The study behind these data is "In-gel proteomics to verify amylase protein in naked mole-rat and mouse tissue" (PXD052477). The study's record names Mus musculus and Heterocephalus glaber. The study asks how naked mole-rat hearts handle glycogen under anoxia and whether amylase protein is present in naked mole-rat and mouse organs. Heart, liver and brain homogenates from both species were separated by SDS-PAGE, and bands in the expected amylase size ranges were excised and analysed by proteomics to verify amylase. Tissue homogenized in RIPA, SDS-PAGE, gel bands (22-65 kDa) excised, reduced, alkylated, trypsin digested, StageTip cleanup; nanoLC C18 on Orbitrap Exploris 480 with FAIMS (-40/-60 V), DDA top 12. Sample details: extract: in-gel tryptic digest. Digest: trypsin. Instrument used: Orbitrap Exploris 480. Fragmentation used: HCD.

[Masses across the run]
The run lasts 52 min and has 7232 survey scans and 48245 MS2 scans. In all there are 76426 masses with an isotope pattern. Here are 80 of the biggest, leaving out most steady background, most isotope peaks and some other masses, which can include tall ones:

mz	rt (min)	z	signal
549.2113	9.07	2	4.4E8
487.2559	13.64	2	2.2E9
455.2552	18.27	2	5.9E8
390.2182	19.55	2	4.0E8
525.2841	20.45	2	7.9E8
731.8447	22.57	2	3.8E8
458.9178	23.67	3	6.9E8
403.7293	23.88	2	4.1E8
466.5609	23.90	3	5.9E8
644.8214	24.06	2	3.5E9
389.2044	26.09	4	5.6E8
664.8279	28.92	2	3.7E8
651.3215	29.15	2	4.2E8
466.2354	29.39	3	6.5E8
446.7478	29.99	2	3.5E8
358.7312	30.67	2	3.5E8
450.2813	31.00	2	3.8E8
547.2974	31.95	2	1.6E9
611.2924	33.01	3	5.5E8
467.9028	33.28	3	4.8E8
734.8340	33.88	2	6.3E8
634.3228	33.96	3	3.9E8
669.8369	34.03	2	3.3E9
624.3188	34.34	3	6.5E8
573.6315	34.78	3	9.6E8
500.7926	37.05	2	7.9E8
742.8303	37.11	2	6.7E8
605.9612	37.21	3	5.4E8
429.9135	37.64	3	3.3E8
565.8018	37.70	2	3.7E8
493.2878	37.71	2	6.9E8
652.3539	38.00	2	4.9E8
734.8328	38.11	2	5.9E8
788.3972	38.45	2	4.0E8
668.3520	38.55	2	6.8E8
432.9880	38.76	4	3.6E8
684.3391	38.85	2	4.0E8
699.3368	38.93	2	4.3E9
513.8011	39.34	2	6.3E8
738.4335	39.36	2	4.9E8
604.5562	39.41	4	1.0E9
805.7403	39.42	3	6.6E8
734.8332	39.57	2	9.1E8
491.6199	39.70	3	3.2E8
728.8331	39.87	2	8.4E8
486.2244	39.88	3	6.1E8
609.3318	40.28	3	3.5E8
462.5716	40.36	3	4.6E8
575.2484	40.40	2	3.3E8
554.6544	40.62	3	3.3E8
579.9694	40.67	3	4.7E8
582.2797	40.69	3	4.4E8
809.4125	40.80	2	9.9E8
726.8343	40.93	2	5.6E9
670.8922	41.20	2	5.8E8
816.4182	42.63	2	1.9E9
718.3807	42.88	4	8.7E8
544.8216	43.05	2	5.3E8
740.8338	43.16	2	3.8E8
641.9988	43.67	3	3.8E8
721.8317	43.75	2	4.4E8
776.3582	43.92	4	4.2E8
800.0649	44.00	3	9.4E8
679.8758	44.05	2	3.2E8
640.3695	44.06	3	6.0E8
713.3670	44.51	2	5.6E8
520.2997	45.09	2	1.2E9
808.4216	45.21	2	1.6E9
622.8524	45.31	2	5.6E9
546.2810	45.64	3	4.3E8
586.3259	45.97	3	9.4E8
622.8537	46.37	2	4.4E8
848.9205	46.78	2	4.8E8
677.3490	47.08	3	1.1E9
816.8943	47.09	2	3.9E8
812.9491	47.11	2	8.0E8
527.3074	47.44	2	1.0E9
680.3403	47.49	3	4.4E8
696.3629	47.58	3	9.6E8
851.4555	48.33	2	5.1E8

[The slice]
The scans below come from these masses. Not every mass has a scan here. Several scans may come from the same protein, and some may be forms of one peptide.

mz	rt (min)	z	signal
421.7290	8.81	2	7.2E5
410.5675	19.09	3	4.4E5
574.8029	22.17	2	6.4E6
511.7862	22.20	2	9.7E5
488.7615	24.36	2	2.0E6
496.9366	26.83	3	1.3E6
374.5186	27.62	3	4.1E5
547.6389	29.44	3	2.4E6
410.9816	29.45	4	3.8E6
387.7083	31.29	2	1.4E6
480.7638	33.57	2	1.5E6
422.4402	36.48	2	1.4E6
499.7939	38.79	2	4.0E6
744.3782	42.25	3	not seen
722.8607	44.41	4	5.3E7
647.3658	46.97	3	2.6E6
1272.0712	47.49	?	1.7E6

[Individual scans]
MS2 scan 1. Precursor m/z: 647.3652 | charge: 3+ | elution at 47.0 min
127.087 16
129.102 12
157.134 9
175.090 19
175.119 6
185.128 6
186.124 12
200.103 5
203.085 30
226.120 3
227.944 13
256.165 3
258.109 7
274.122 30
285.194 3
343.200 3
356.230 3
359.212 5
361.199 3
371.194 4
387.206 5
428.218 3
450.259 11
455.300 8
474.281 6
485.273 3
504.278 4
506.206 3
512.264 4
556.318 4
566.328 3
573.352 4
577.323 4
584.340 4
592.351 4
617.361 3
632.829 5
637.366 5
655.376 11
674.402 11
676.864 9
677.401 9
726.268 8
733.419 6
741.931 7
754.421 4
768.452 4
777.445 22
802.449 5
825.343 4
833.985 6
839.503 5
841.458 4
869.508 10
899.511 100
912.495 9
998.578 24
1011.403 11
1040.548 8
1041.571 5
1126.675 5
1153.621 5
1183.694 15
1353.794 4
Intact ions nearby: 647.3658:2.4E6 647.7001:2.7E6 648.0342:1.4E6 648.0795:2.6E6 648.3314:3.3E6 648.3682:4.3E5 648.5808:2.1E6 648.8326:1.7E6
Suggested sequence: AMAIAEGLGKVPQTVLWR
Confidence: near certain
Source protein: glucuronosyltransferase (LOC101707823, A0AAX6QPJ7, Heterocephalus glaber)
Annotated peaks: {"175.119": "y1", "361.199": "y2", "474.281": "y3", "573.352": "y4", "674.402": "y5", "899.511": "y7", "450.259": "y7(2+)", "998.578": "y8", "1126.675": "y9", "1183.694": "y10", "592.351": "y10(2+)", "1353.794": "y12", "677.401": "y12(2+)", "741.931": "y13(2+)", "777.445": "y14(2+)", "833.985": "y15(2+)", "869.508": "y16(2+)", "203.085": "b2", "274.122": "b3", "387.206": "b4", "1041.571": "b11", "733.419": "y13-NH3(2+)", "175.090": "a2", "359.212": "a4", "157.134": "int AI-CO", "185.128": "int AI", "186.124": "int GK", "226.120": "int PQ", "256.165": "int AIA", "258.109": "int AEG", "285.194": "int GKV", "356.230": "int GLGK", "371.194": "int IAEG"}
Probable second peptide in the scan: SNHEEEVADLLAQIQASHITVER (4+), giving y4 504.278, y5 617.361, b6 726.268, y6 754.421, b7 825.343, y7 841.458, y8 912.495, b9 1011.403, y9 1040.548

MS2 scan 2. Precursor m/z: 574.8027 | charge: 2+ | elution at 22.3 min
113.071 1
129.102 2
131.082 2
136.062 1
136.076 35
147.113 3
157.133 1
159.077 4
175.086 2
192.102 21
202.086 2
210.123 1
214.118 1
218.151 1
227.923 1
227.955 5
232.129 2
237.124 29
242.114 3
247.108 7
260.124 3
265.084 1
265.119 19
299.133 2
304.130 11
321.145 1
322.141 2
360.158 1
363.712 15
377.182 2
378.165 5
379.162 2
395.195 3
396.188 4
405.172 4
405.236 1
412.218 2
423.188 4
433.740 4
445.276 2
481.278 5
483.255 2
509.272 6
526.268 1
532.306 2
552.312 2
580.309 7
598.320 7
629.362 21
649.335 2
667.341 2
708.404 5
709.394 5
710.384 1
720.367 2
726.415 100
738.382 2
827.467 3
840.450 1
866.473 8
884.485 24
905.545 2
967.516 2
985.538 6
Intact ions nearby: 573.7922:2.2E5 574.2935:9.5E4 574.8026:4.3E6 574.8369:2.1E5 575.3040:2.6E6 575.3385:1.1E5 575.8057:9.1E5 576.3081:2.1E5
Suggested sequence: YTGTPPSNLAK
Confidence: near certain
Source protein: glucuronosyltransferase (LOC101707823, A0AAX6QPJ7, Heterocephalus glaber)
Annotated peaks: {"147.113": "y1", "218.151": "y2", "445.276": "y4", "532.306": "y5", "629.362": "y6", "726.415": "y7", "363.712": "y7(2+)", "827.467": "y8", "884.485": "y9", "985.538": "y10", "265.119": "b2", "322.141": "b3", "423.188": "b4", "129.102": "y1-H2O", "708.404": "y7-H2O", "709.394": "y7-NH3", "866.473": "y9-H2O", "433.740": "y9-H2O(2+)", "967.516": "y10-H2O", "247.108": "b2-H2O", "304.130": "b3-H2O", "237.124": "a2", "395.195": "a4", "131.082": "int TG-CO", "159.077": "int TG", "242.114": "int TGT-H2O", "260.124": "int TGT", "396.188": "int PPSN", "412.218": "int PSNL", "483.255": "int PSNLA", "509.272": "int PPSNL", "580.309": "int PPSNLA", "136.076": "imm Y"}

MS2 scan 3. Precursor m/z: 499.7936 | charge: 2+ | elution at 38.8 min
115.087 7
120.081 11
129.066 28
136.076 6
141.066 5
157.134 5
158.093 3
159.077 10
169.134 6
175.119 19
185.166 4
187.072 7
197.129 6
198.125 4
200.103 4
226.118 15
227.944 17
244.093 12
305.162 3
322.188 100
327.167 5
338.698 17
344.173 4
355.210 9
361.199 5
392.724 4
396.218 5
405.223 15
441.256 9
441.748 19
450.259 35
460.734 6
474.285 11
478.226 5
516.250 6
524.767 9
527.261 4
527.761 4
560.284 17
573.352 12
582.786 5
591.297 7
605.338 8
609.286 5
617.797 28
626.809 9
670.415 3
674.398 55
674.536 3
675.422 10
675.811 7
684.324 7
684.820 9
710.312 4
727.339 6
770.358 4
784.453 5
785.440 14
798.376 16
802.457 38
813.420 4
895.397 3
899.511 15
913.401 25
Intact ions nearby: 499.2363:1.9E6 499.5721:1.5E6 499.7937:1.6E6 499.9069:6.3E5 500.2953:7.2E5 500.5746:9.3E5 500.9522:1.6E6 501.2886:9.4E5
Against scan 1, this peptide measures about 941.50 Da lighter. Recurring here: scan 1's y1, y2, y3, y4, y5, y7 and y7(2+).
Suggested sequence: VPQTVLWR
Confidence: near certain
Source protein: glucuronosyltransferase (LOC101707823, A0AAX6QPJ7, Heterocephalus glaber)
Annotated peaks: {"175.119": "y1", "361.199": "y2", "474.285": "y3", "573.352": "y4", "674.398": "y5", "802.457": "y6", "899.511": "y7", "450.259": "y7(2+)", "197.129": "b2", "158.093": "y1-NH3", "344.173": "y2-NH3", "784.453": "y6-H2O", "392.724": "y6-H2O(2+)", "441.256": "y7-H2O(2+)", "441.748": "y7-NH3(2+)", "169.134": "a2", "327.167": "int PQT"}

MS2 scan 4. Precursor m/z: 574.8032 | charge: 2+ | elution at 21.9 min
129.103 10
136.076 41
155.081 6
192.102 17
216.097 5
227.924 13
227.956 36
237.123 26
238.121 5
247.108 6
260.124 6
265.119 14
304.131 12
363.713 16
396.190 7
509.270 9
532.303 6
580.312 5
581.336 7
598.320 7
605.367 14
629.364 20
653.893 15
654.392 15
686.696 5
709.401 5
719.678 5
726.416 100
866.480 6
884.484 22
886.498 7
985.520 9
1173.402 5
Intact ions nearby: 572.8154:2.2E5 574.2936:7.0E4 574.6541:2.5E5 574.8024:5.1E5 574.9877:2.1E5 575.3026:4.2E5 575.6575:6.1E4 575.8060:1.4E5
The same precursor as scan 2 and at about the same time. The peaks in common include that scan's b2, y5, y6, y7, y7(2+), y9 and y10.
Suggested sequence: YTGTPPSNLAK
Confidence: near certain
Source protein: glucuronosyltransferase (LOC101707823, A0AAX6QPJ7, Heterocephalus glaber)
Annotated peaks: {"532.303": "y5", "629.364": "y6", "726.416": "y7", "363.713": "y7(2+)", "884.484": "y9", "985.520": "y10", "265.119": "b2", "129.103": "y1-H2O", "709.401": "y7-NH3", "866.480": "y9-H2O", "247.108": "b2-H2O", "304.131": "b3-H2O", "237.123": "a2", "260.124": "int TGT", "396.190": "int PPSN", "509.270": "int PPSNL", "580.312": "int PPSNLA", "136.076": "imm Y"}

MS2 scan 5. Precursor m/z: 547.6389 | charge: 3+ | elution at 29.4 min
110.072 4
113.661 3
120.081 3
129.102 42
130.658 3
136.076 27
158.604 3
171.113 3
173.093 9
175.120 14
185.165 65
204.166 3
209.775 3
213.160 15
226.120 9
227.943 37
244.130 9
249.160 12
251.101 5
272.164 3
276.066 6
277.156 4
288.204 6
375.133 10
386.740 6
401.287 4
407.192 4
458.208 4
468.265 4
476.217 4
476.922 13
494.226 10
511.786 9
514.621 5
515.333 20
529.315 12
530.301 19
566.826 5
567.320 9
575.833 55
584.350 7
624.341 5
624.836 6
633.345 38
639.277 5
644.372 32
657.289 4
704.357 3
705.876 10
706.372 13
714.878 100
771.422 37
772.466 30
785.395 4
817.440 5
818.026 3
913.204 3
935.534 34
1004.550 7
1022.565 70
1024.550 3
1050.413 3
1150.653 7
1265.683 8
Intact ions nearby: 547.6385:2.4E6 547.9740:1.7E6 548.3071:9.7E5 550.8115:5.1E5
Suggested sequence: VIYDKSYKENILR
Confidence: near certain
Source protein: glucuronosyltransferase (LOC101707823, A0AAX6QPJ7, Heterocephalus glaber)
Annotated peaks: {"175.120": "y1", "288.204": "y2", "401.287": "y3", "515.333": "y4", "644.372": "y5", "772.466": "y6", "386.740": "y6(2+)", "935.534": "y7", "468.265": "y7(2+)", "1022.565": "y8", "511.786": "y8(2+)", "1150.653": "y9", "575.833": "y9(2+)", "1265.683": "y10", "633.345": "y10(2+)", "714.878": "y11(2+)", "476.922": "y11(3+)", "771.422": "y12(2+)", "213.160": "b2", "706.372": "b6", "1004.550": "y8-H2O", "566.826": "y9-H2O(2+)", "567.320": "y9-NH3(2+)", "624.341": "y10-H2O(2+)", "624.836": "y10-NH3(2+)", "705.876": "y11-H2O(2+)", "185.165": "a2", "244.130": "int DK", "249.160": "int IY-CO", "251.101": "int SY", "277.156": "int IY", "407.192": "int YDK", "494.226": "int YDKS", "136.076": "imm Y"}

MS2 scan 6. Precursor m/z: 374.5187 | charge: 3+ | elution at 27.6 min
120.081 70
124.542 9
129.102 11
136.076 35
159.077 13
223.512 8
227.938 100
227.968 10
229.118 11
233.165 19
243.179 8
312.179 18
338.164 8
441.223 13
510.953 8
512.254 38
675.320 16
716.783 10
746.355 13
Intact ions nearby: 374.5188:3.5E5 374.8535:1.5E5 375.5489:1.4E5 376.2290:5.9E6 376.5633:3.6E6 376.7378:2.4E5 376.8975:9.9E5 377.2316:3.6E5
Suggested sequence: FLDAYAEHR
Confidence: near certain
Source protein: Glucosylceramidase (GBA, A0A0P6JH06, Heterocephalus glaber)
Annotated peaks: {"312.179": "y2", "441.223": "y3", "512.254": "y4", "675.320": "y5", "338.164": "y5(2+)", "746.355": "y6", "233.165": "a2", "229.118": "int LD", "120.081": "imm F", "136.076": "imm Y"}

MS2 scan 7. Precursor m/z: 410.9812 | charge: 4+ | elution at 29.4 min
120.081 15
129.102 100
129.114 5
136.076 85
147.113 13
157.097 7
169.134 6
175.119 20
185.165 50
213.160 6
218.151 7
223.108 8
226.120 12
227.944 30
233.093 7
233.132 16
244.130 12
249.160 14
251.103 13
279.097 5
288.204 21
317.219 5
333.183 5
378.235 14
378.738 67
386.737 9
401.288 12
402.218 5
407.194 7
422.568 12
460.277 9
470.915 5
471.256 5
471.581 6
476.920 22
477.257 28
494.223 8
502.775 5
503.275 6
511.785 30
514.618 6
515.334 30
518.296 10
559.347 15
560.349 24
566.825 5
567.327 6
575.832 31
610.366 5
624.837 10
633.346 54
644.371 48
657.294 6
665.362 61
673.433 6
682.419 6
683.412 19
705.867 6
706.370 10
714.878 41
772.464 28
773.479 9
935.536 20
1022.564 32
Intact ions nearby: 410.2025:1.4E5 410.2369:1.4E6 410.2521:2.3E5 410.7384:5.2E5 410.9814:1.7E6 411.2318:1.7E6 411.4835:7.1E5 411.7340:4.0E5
The same neutral mass as scan 5, in a different charge state and at about the same time. Shared peaks include that scan's y6(2+), y7, y8, y8(2+), y9(2+), y10(2+), y11(2+) and y11(3+).
Suggested sequence: VIYDKSYKENILR
Confidence: near certain
Source protein: glucuronosyltransferase (LOC101707823, A0AAX6QPJ7, Heterocephalus glaber)
Annotated peaks: {"175.119": "y1", "288.204": "y2", "401.288": "y3", "515.334": "y4", "644.371": "y5", "772.464": "y6", "386.737": "y6(2+)", "935.536": "y7", "1022.564": "y8", "511.785": "y8(2+)", "575.832": "y9(2+)", "633.346": "y10(2+)", "422.568": "y10(3+)", "714.878": "y11(2+)", "476.920": "y11(3+)", "514.618": "y12(3+)", "213.160": "b2", "706.370": "b6", "333.183": "b8(3+)", "502.775": "y8-H2O(2+)", "503.275": "y8-NH3(2+)", "566.825": "y9-H2O(2+)", "567.327": "y9-NH3(2+)", "624.837": "y10-NH3(2+)", "705.867": "y11-H2O(2+)", "185.165": "a2", "223.108": "int SY-CO", "233.093": "int SY-H2O", "244.130": "int DK", "251.103": "int SY", "279.097": "int YD", "407.194": "int YDK", "494.223": "int YDKS", "129.114": "imm R", "136.076": "imm Y", "477.257": "y11(3+) iso1"}

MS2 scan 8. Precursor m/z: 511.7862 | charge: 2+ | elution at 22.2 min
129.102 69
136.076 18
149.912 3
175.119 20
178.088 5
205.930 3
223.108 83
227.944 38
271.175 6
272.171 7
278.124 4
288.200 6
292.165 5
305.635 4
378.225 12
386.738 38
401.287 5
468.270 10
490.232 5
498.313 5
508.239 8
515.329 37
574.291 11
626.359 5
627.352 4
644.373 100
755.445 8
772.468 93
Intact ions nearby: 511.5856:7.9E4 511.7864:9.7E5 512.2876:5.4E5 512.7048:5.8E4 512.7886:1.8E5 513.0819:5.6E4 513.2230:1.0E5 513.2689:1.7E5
Against scan 5, the neutral mass is about 618.34 Da lighter. Recurring here: scan 5's y1, y2, y3, y4, y5, y6, y6(2+) and y7(2+).
Suggested sequence: SYKENILR
Confidence: near certain
Source protein: glucuronosyltransferase (LOC101707823, A0AAX6QPJ7, Heterocephalus glaber)
Annotated peaks: {"175.119": "y1", "288.200": "y2", "401.287": "y3", "515.329": "y4", "644.373": "y5", "772.468": "y6", "386.738": "y6(2+)", "468.270": "y7(2+)", "508.239": "b4", "271.175": "y2-NH3", "626.359": "y5-H2O", "627.352": "y5-NH3", "755.445": "y6-NH3", "378.225": "y6-NH3(2+)", "490.232": "b4-H2O", "223.108": "a2", "292.165": "int YK", "136.076": "imm Y"}

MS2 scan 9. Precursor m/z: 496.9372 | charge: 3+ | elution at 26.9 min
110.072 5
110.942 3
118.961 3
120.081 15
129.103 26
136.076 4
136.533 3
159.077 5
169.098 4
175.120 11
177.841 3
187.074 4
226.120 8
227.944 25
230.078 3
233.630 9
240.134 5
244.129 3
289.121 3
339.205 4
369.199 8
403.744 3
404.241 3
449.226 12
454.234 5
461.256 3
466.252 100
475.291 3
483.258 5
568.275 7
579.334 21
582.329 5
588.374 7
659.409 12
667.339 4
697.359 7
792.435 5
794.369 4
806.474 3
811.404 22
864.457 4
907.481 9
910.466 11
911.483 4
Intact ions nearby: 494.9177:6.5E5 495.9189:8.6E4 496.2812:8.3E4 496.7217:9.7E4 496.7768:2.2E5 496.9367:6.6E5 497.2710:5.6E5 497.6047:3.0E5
Suggested sequence: DKPAAVDNVLPGHR
Confidence: near certain
Source protein: 6-phosphofructo-2-kinase/fructose-2,6-bisphosphatase 2 (Pfkfb2, A0AAX6PWV1, Heterocephalus glaber)
Annotated peaks: {"175.120": "y1", "369.199": "y3", "466.252": "y4", "233.630": "y4(2+)", "579.334": "y5", "792.435": "y7", "907.481": "y8", "454.234": "y8(2+)", "244.129": "b2", "483.258": "b5", "582.329": "b6", "697.359": "b7", "811.404": "b8", "910.466": "b9", "449.226": "y4-NH3", "226.120": "b2-H2O", "794.369": "b8-NH3", "169.098": "int PA", "230.078": "int DN", "240.134": "int PAA", "339.205": "int PAAV", "568.275": "int PAAVDN", "110.072": "imm H"}

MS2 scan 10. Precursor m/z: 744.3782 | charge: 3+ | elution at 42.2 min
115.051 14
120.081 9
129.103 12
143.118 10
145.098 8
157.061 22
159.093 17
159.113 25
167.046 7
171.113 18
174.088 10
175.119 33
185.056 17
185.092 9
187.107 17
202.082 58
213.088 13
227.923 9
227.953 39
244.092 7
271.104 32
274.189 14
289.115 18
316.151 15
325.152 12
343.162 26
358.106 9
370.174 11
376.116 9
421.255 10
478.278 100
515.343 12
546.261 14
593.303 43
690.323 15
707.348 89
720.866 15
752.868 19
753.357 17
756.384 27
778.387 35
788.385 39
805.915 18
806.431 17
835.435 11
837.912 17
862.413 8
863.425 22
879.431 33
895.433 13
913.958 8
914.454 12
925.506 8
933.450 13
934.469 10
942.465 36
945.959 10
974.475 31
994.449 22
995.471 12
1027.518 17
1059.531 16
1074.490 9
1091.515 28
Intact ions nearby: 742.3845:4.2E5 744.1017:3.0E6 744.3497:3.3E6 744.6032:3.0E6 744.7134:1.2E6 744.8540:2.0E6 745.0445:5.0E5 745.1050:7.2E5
Suggested sequence: IGLGTDVAGGYSYSM(ox)LDAIRR
Confidence: near certain
Source protein: Guanine deaminase (Gda, Q9R111, Mus musculus)
Annotated peaks: {"175.119": "y1", "515.343": "y4", "752.868": "y13(2+)", "788.385": "y14(2+)", "837.912": "y15(2+)", "895.433": "y16(2+)", "945.959": "y17(2+)", "974.475": "y18(2+)", "1059.531": "y20(2+)", "171.113": "b2", "720.866": "y13-CH4SO(2+)", "756.384": "y14-CH4SO(2+)", "805.915": "y15-CH4SO(2+)", "913.958": "y17-CH4SO(2+)", "942.465": "y18-CH4SO(2+)", "1027.518": "y20-CH4SO(2+)", "143.118": "a2", "914.454": "y17-CH4SO(2+) iso1"}
Probable second peptide in the scan: SNSVEMDWVLKHTGPNSPDTANDGFVR (4+), giving b2 202.082, y2 274.189, b3 289.115, y3 421.255, y4 478.278, y5 593.303, y6 707.348, y7 778.387, y8 879.431, y10 1091.515

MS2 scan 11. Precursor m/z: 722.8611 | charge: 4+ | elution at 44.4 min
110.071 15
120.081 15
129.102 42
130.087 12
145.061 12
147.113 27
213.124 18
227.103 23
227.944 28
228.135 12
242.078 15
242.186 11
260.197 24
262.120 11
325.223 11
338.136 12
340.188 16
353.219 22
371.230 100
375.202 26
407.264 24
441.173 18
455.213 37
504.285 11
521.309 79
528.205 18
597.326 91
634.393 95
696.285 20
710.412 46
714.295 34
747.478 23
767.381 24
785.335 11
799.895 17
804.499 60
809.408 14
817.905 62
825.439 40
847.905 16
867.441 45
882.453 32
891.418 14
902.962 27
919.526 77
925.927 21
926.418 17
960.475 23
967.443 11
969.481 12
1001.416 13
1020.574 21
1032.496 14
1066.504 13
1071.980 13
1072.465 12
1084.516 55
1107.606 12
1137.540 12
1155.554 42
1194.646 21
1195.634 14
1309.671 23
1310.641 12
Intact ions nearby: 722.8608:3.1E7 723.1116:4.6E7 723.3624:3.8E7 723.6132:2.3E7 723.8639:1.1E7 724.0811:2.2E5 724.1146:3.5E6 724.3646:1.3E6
Suggested sequence: no peptide assigned

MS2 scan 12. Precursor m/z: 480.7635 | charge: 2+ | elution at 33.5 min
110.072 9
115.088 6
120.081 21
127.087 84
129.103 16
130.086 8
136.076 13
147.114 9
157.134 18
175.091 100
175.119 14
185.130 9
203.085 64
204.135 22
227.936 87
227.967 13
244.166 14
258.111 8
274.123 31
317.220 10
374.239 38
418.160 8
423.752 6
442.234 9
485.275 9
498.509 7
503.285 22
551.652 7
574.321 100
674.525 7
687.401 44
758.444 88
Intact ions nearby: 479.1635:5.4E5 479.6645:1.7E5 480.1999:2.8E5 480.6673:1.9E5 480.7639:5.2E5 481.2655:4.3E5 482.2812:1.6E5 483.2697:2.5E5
Compared with scan 1, the neutral mass is about 979.56 Da lighter. Recurring here: scan 1's b2 and b3. Moved by the same mass: scan 1's y9 to 147.114 (y1 here), y10 to 204.135 (y2 here), y12 to 374.239 (y4 here).
Suggested sequence: AMAIAEGLGK
Confidence: near certain
Source protein: glucuronosyltransferase (LOC101707823, A0AAX6QPJ7, Heterocephalus glaber)
Annotated peaks: {"147.114": "y1", "204.135": "y2", "317.220": "y3", "374.239": "y4", "503.285": "y5", "574.321": "y6", "687.401": "y7", "758.444": "y8", "203.085": "b2", "274.123": "b3", "129.103": "y1-H2O", "130.086": "y1-NH3", "485.275": "y5-H2O", "175.091": "a2", "157.134": "int AI-CO", "185.130": "int AI", "258.111": "int AEG"}

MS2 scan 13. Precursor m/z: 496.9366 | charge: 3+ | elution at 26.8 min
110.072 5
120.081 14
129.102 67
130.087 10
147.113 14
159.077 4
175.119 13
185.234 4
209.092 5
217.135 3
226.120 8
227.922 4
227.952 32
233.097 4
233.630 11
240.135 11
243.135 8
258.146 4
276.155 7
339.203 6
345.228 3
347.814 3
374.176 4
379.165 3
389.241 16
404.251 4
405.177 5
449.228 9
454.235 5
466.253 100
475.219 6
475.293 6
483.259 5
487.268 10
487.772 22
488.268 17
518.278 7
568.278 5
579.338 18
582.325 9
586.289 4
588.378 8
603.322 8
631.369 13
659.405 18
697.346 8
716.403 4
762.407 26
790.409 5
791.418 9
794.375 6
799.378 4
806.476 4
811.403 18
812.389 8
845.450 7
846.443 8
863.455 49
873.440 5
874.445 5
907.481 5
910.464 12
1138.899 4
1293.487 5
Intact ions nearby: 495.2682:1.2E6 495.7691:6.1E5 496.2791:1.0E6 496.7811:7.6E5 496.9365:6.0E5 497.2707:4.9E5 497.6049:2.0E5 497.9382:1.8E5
The same precursor as scan 9 and at about the same time. The peaks in common include scan 9's b7, b8, b9, y1, y4, y4(2+), y5 and y8.
Suggested sequence: DKPAAVDNVLPGHR
Confidence: near certain
Source protein: 6-phosphofructo-2-kinase/fructose-2,6-bisphosphatase 2 (Pfkfb2, A0AAX6PWV1, Heterocephalus glaber)
Annotated peaks: {"175.119": "y1", "466.253": "y4", "233.630": "y4(2+)", "579.338": "y5", "907.481": "y8", "483.259": "b5", "582.325": "b6", "697.346": "b7", "811.403": "b8", "910.464": "b9", "449.228": "y4-NH3", "226.120": "b2-H2O", "794.375": "b8-NH3", "240.135": "int PAA", "339.203": "int PAAV", "110.072": "imm H"}
Probable second peptide in the scan: KTMLELEK (2+), giving y1 147.113, y2 276.155, y3 389.241, b5 603.322, y5 631.369, b6 716.403, y6 762.407, b7 845.450, y7 863.455

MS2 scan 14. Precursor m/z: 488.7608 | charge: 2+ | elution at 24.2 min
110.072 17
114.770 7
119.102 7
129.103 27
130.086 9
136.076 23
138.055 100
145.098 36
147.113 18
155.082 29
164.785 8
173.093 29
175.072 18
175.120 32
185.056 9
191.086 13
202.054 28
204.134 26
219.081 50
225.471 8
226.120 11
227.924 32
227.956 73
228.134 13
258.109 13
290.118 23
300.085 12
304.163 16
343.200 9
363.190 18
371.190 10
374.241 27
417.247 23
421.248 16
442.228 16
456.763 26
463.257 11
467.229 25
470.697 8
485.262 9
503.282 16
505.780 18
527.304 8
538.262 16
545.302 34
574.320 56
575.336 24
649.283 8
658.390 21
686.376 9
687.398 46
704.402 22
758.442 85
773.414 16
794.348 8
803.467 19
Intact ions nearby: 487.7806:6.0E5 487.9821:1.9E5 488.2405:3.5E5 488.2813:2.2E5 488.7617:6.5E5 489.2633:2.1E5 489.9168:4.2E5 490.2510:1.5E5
Against scan 12, the neutral mass is about 15.99 Da heavier. Shared peaks include that scan's y1, y2, y4, y5, y6 and y8. Shifted by that mass: that scan's b2 to 219.081, b3 to 290.118.
Suggested sequence: AM(ox)AIAEGLGK
Confidence: near certain
Source protein: glucuronosyltransferase (LOC101707823, A0AAX6QPJ7, Heterocephalus glaber)
Annotated peaks: {"147.113": "y1", "204.134": "y2", "374.241": "y4", "503.282": "y5", "574.320": "y6", "758.442": "y8", "219.081": "b2", "290.118": "b3", "129.103": "y1-H2O", "130.086": "y1-NH3", "155.082": "b2-CH4SO", "226.120": "b3-CH4SO", "191.086": "a2", "456.763": "parent-CH4SO(2+)", "228.134": "int GLG", "258.109": "int AEG", "371.190": "int IAEG"}

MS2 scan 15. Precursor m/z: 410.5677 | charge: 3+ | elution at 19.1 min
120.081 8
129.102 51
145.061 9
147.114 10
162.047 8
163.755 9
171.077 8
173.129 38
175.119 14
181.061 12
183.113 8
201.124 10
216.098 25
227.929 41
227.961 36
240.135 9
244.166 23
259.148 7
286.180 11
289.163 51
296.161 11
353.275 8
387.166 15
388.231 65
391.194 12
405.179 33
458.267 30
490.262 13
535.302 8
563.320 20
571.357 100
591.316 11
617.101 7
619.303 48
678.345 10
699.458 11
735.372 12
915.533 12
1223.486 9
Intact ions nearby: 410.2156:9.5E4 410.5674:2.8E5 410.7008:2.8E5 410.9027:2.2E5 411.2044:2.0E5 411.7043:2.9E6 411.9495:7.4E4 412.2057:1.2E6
Suggested sequence: SQVSEKPLVSR
Confidence: likely
Source protein: RNA exonuclease 4 (Rexo4, G5B8H5, Heterocephalus glaber), if the peptide is right
Annotated peaks: {"175.119": "y1", "571.357": "y5", "286.180": "y5(2+)", "699.458": "y6", "915.533": "y8", "458.267": "y8(2+)", "216.098": "b2", "563.320": "y10-NH3(2+)"}

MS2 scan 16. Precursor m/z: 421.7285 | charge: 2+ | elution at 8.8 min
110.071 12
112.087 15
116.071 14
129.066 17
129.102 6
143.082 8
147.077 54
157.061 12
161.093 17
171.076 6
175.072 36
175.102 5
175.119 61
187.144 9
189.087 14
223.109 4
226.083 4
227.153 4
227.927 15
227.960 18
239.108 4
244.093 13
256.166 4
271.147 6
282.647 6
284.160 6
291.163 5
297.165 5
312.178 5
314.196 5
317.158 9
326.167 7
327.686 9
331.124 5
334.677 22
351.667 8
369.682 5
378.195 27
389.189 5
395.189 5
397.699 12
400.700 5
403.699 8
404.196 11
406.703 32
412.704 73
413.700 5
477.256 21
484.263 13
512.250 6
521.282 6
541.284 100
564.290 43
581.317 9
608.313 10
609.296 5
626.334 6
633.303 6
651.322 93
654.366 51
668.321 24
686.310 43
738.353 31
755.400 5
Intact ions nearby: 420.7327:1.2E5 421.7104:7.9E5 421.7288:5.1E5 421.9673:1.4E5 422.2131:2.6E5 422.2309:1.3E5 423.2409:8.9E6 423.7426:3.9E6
Suggested sequence: STLGATHR
Confidence: likely
Source protein: Glucosylceramidase (GBA, A0A0P6JH06, Heterocephalus glaber), if the peptide is right
Annotated peaks: {"175.119": "y1", "312.178": "y2", "484.263": "y4", "541.284": "y5", "271.147": "y5(2+)", "654.366": "y6", "327.686": "y6(2+)", "189.087": "b2", "334.677": "b7(2+)", "171.076": "b2-H2O", "284.160": "b3-H2O", "161.093": "a2", "110.071": "imm H", "112.087": "imm R-NH3"}

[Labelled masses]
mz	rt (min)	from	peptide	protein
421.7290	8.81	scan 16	STLGATHR (uncertain)	GBA, if the peptide is right
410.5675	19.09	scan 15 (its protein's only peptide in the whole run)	SQVSEKPLVSR (uncertain)	Rexo4, if the peptide is right (rests on one peptide)
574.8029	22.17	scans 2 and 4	YTGTPPSNLAK	glucuronosyltransferase (A0AAX6QPJ7)
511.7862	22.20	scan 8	SYKENILR	glucuronosyltransferase (A0AAX6QPJ7)
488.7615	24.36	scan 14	AM(ox)AIAEGLGK	glucuronosyltransferase (A0AAX6QPJ7)
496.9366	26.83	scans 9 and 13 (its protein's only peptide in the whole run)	DKPAAVDNVLPGHR	Pfkfb2 (rests on one peptide)
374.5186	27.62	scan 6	FLDAYAEHR	GBA
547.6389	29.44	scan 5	VIYDKSYKENILR	glucuronosyltransferase (A0AAX6QPJ7)
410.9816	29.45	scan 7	VIYDKSYKENILR	glucuronosyltransferase (A0AAX6QPJ7)
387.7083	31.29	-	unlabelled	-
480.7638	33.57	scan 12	AMAIAEGLGK	glucuronosyltransferase (A0AAX6QPJ7)
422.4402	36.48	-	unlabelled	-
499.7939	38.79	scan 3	VPQTVLWR	glucuronosyltransferase (A0AAX6QPJ7)
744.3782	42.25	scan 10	IGLGTDVAGGYSYSM(ox)LDAIRR	Gda
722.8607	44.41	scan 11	unlabelled	-
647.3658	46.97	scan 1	AMAIAEGLGKVPQTVLWR	glucuronosyltransferase (A0AAX6QPJ7)
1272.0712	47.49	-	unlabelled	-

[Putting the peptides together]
- Scans 1, 2, 3, 4, 5, 7, 8, 12 and 14: 6 peptides of glucuronosyltransferase (LOC101707823, A0AAX6QPJ7, Heterocephalus glaber). These scans cover residues 322-350 and 433-445 of its 536 residues.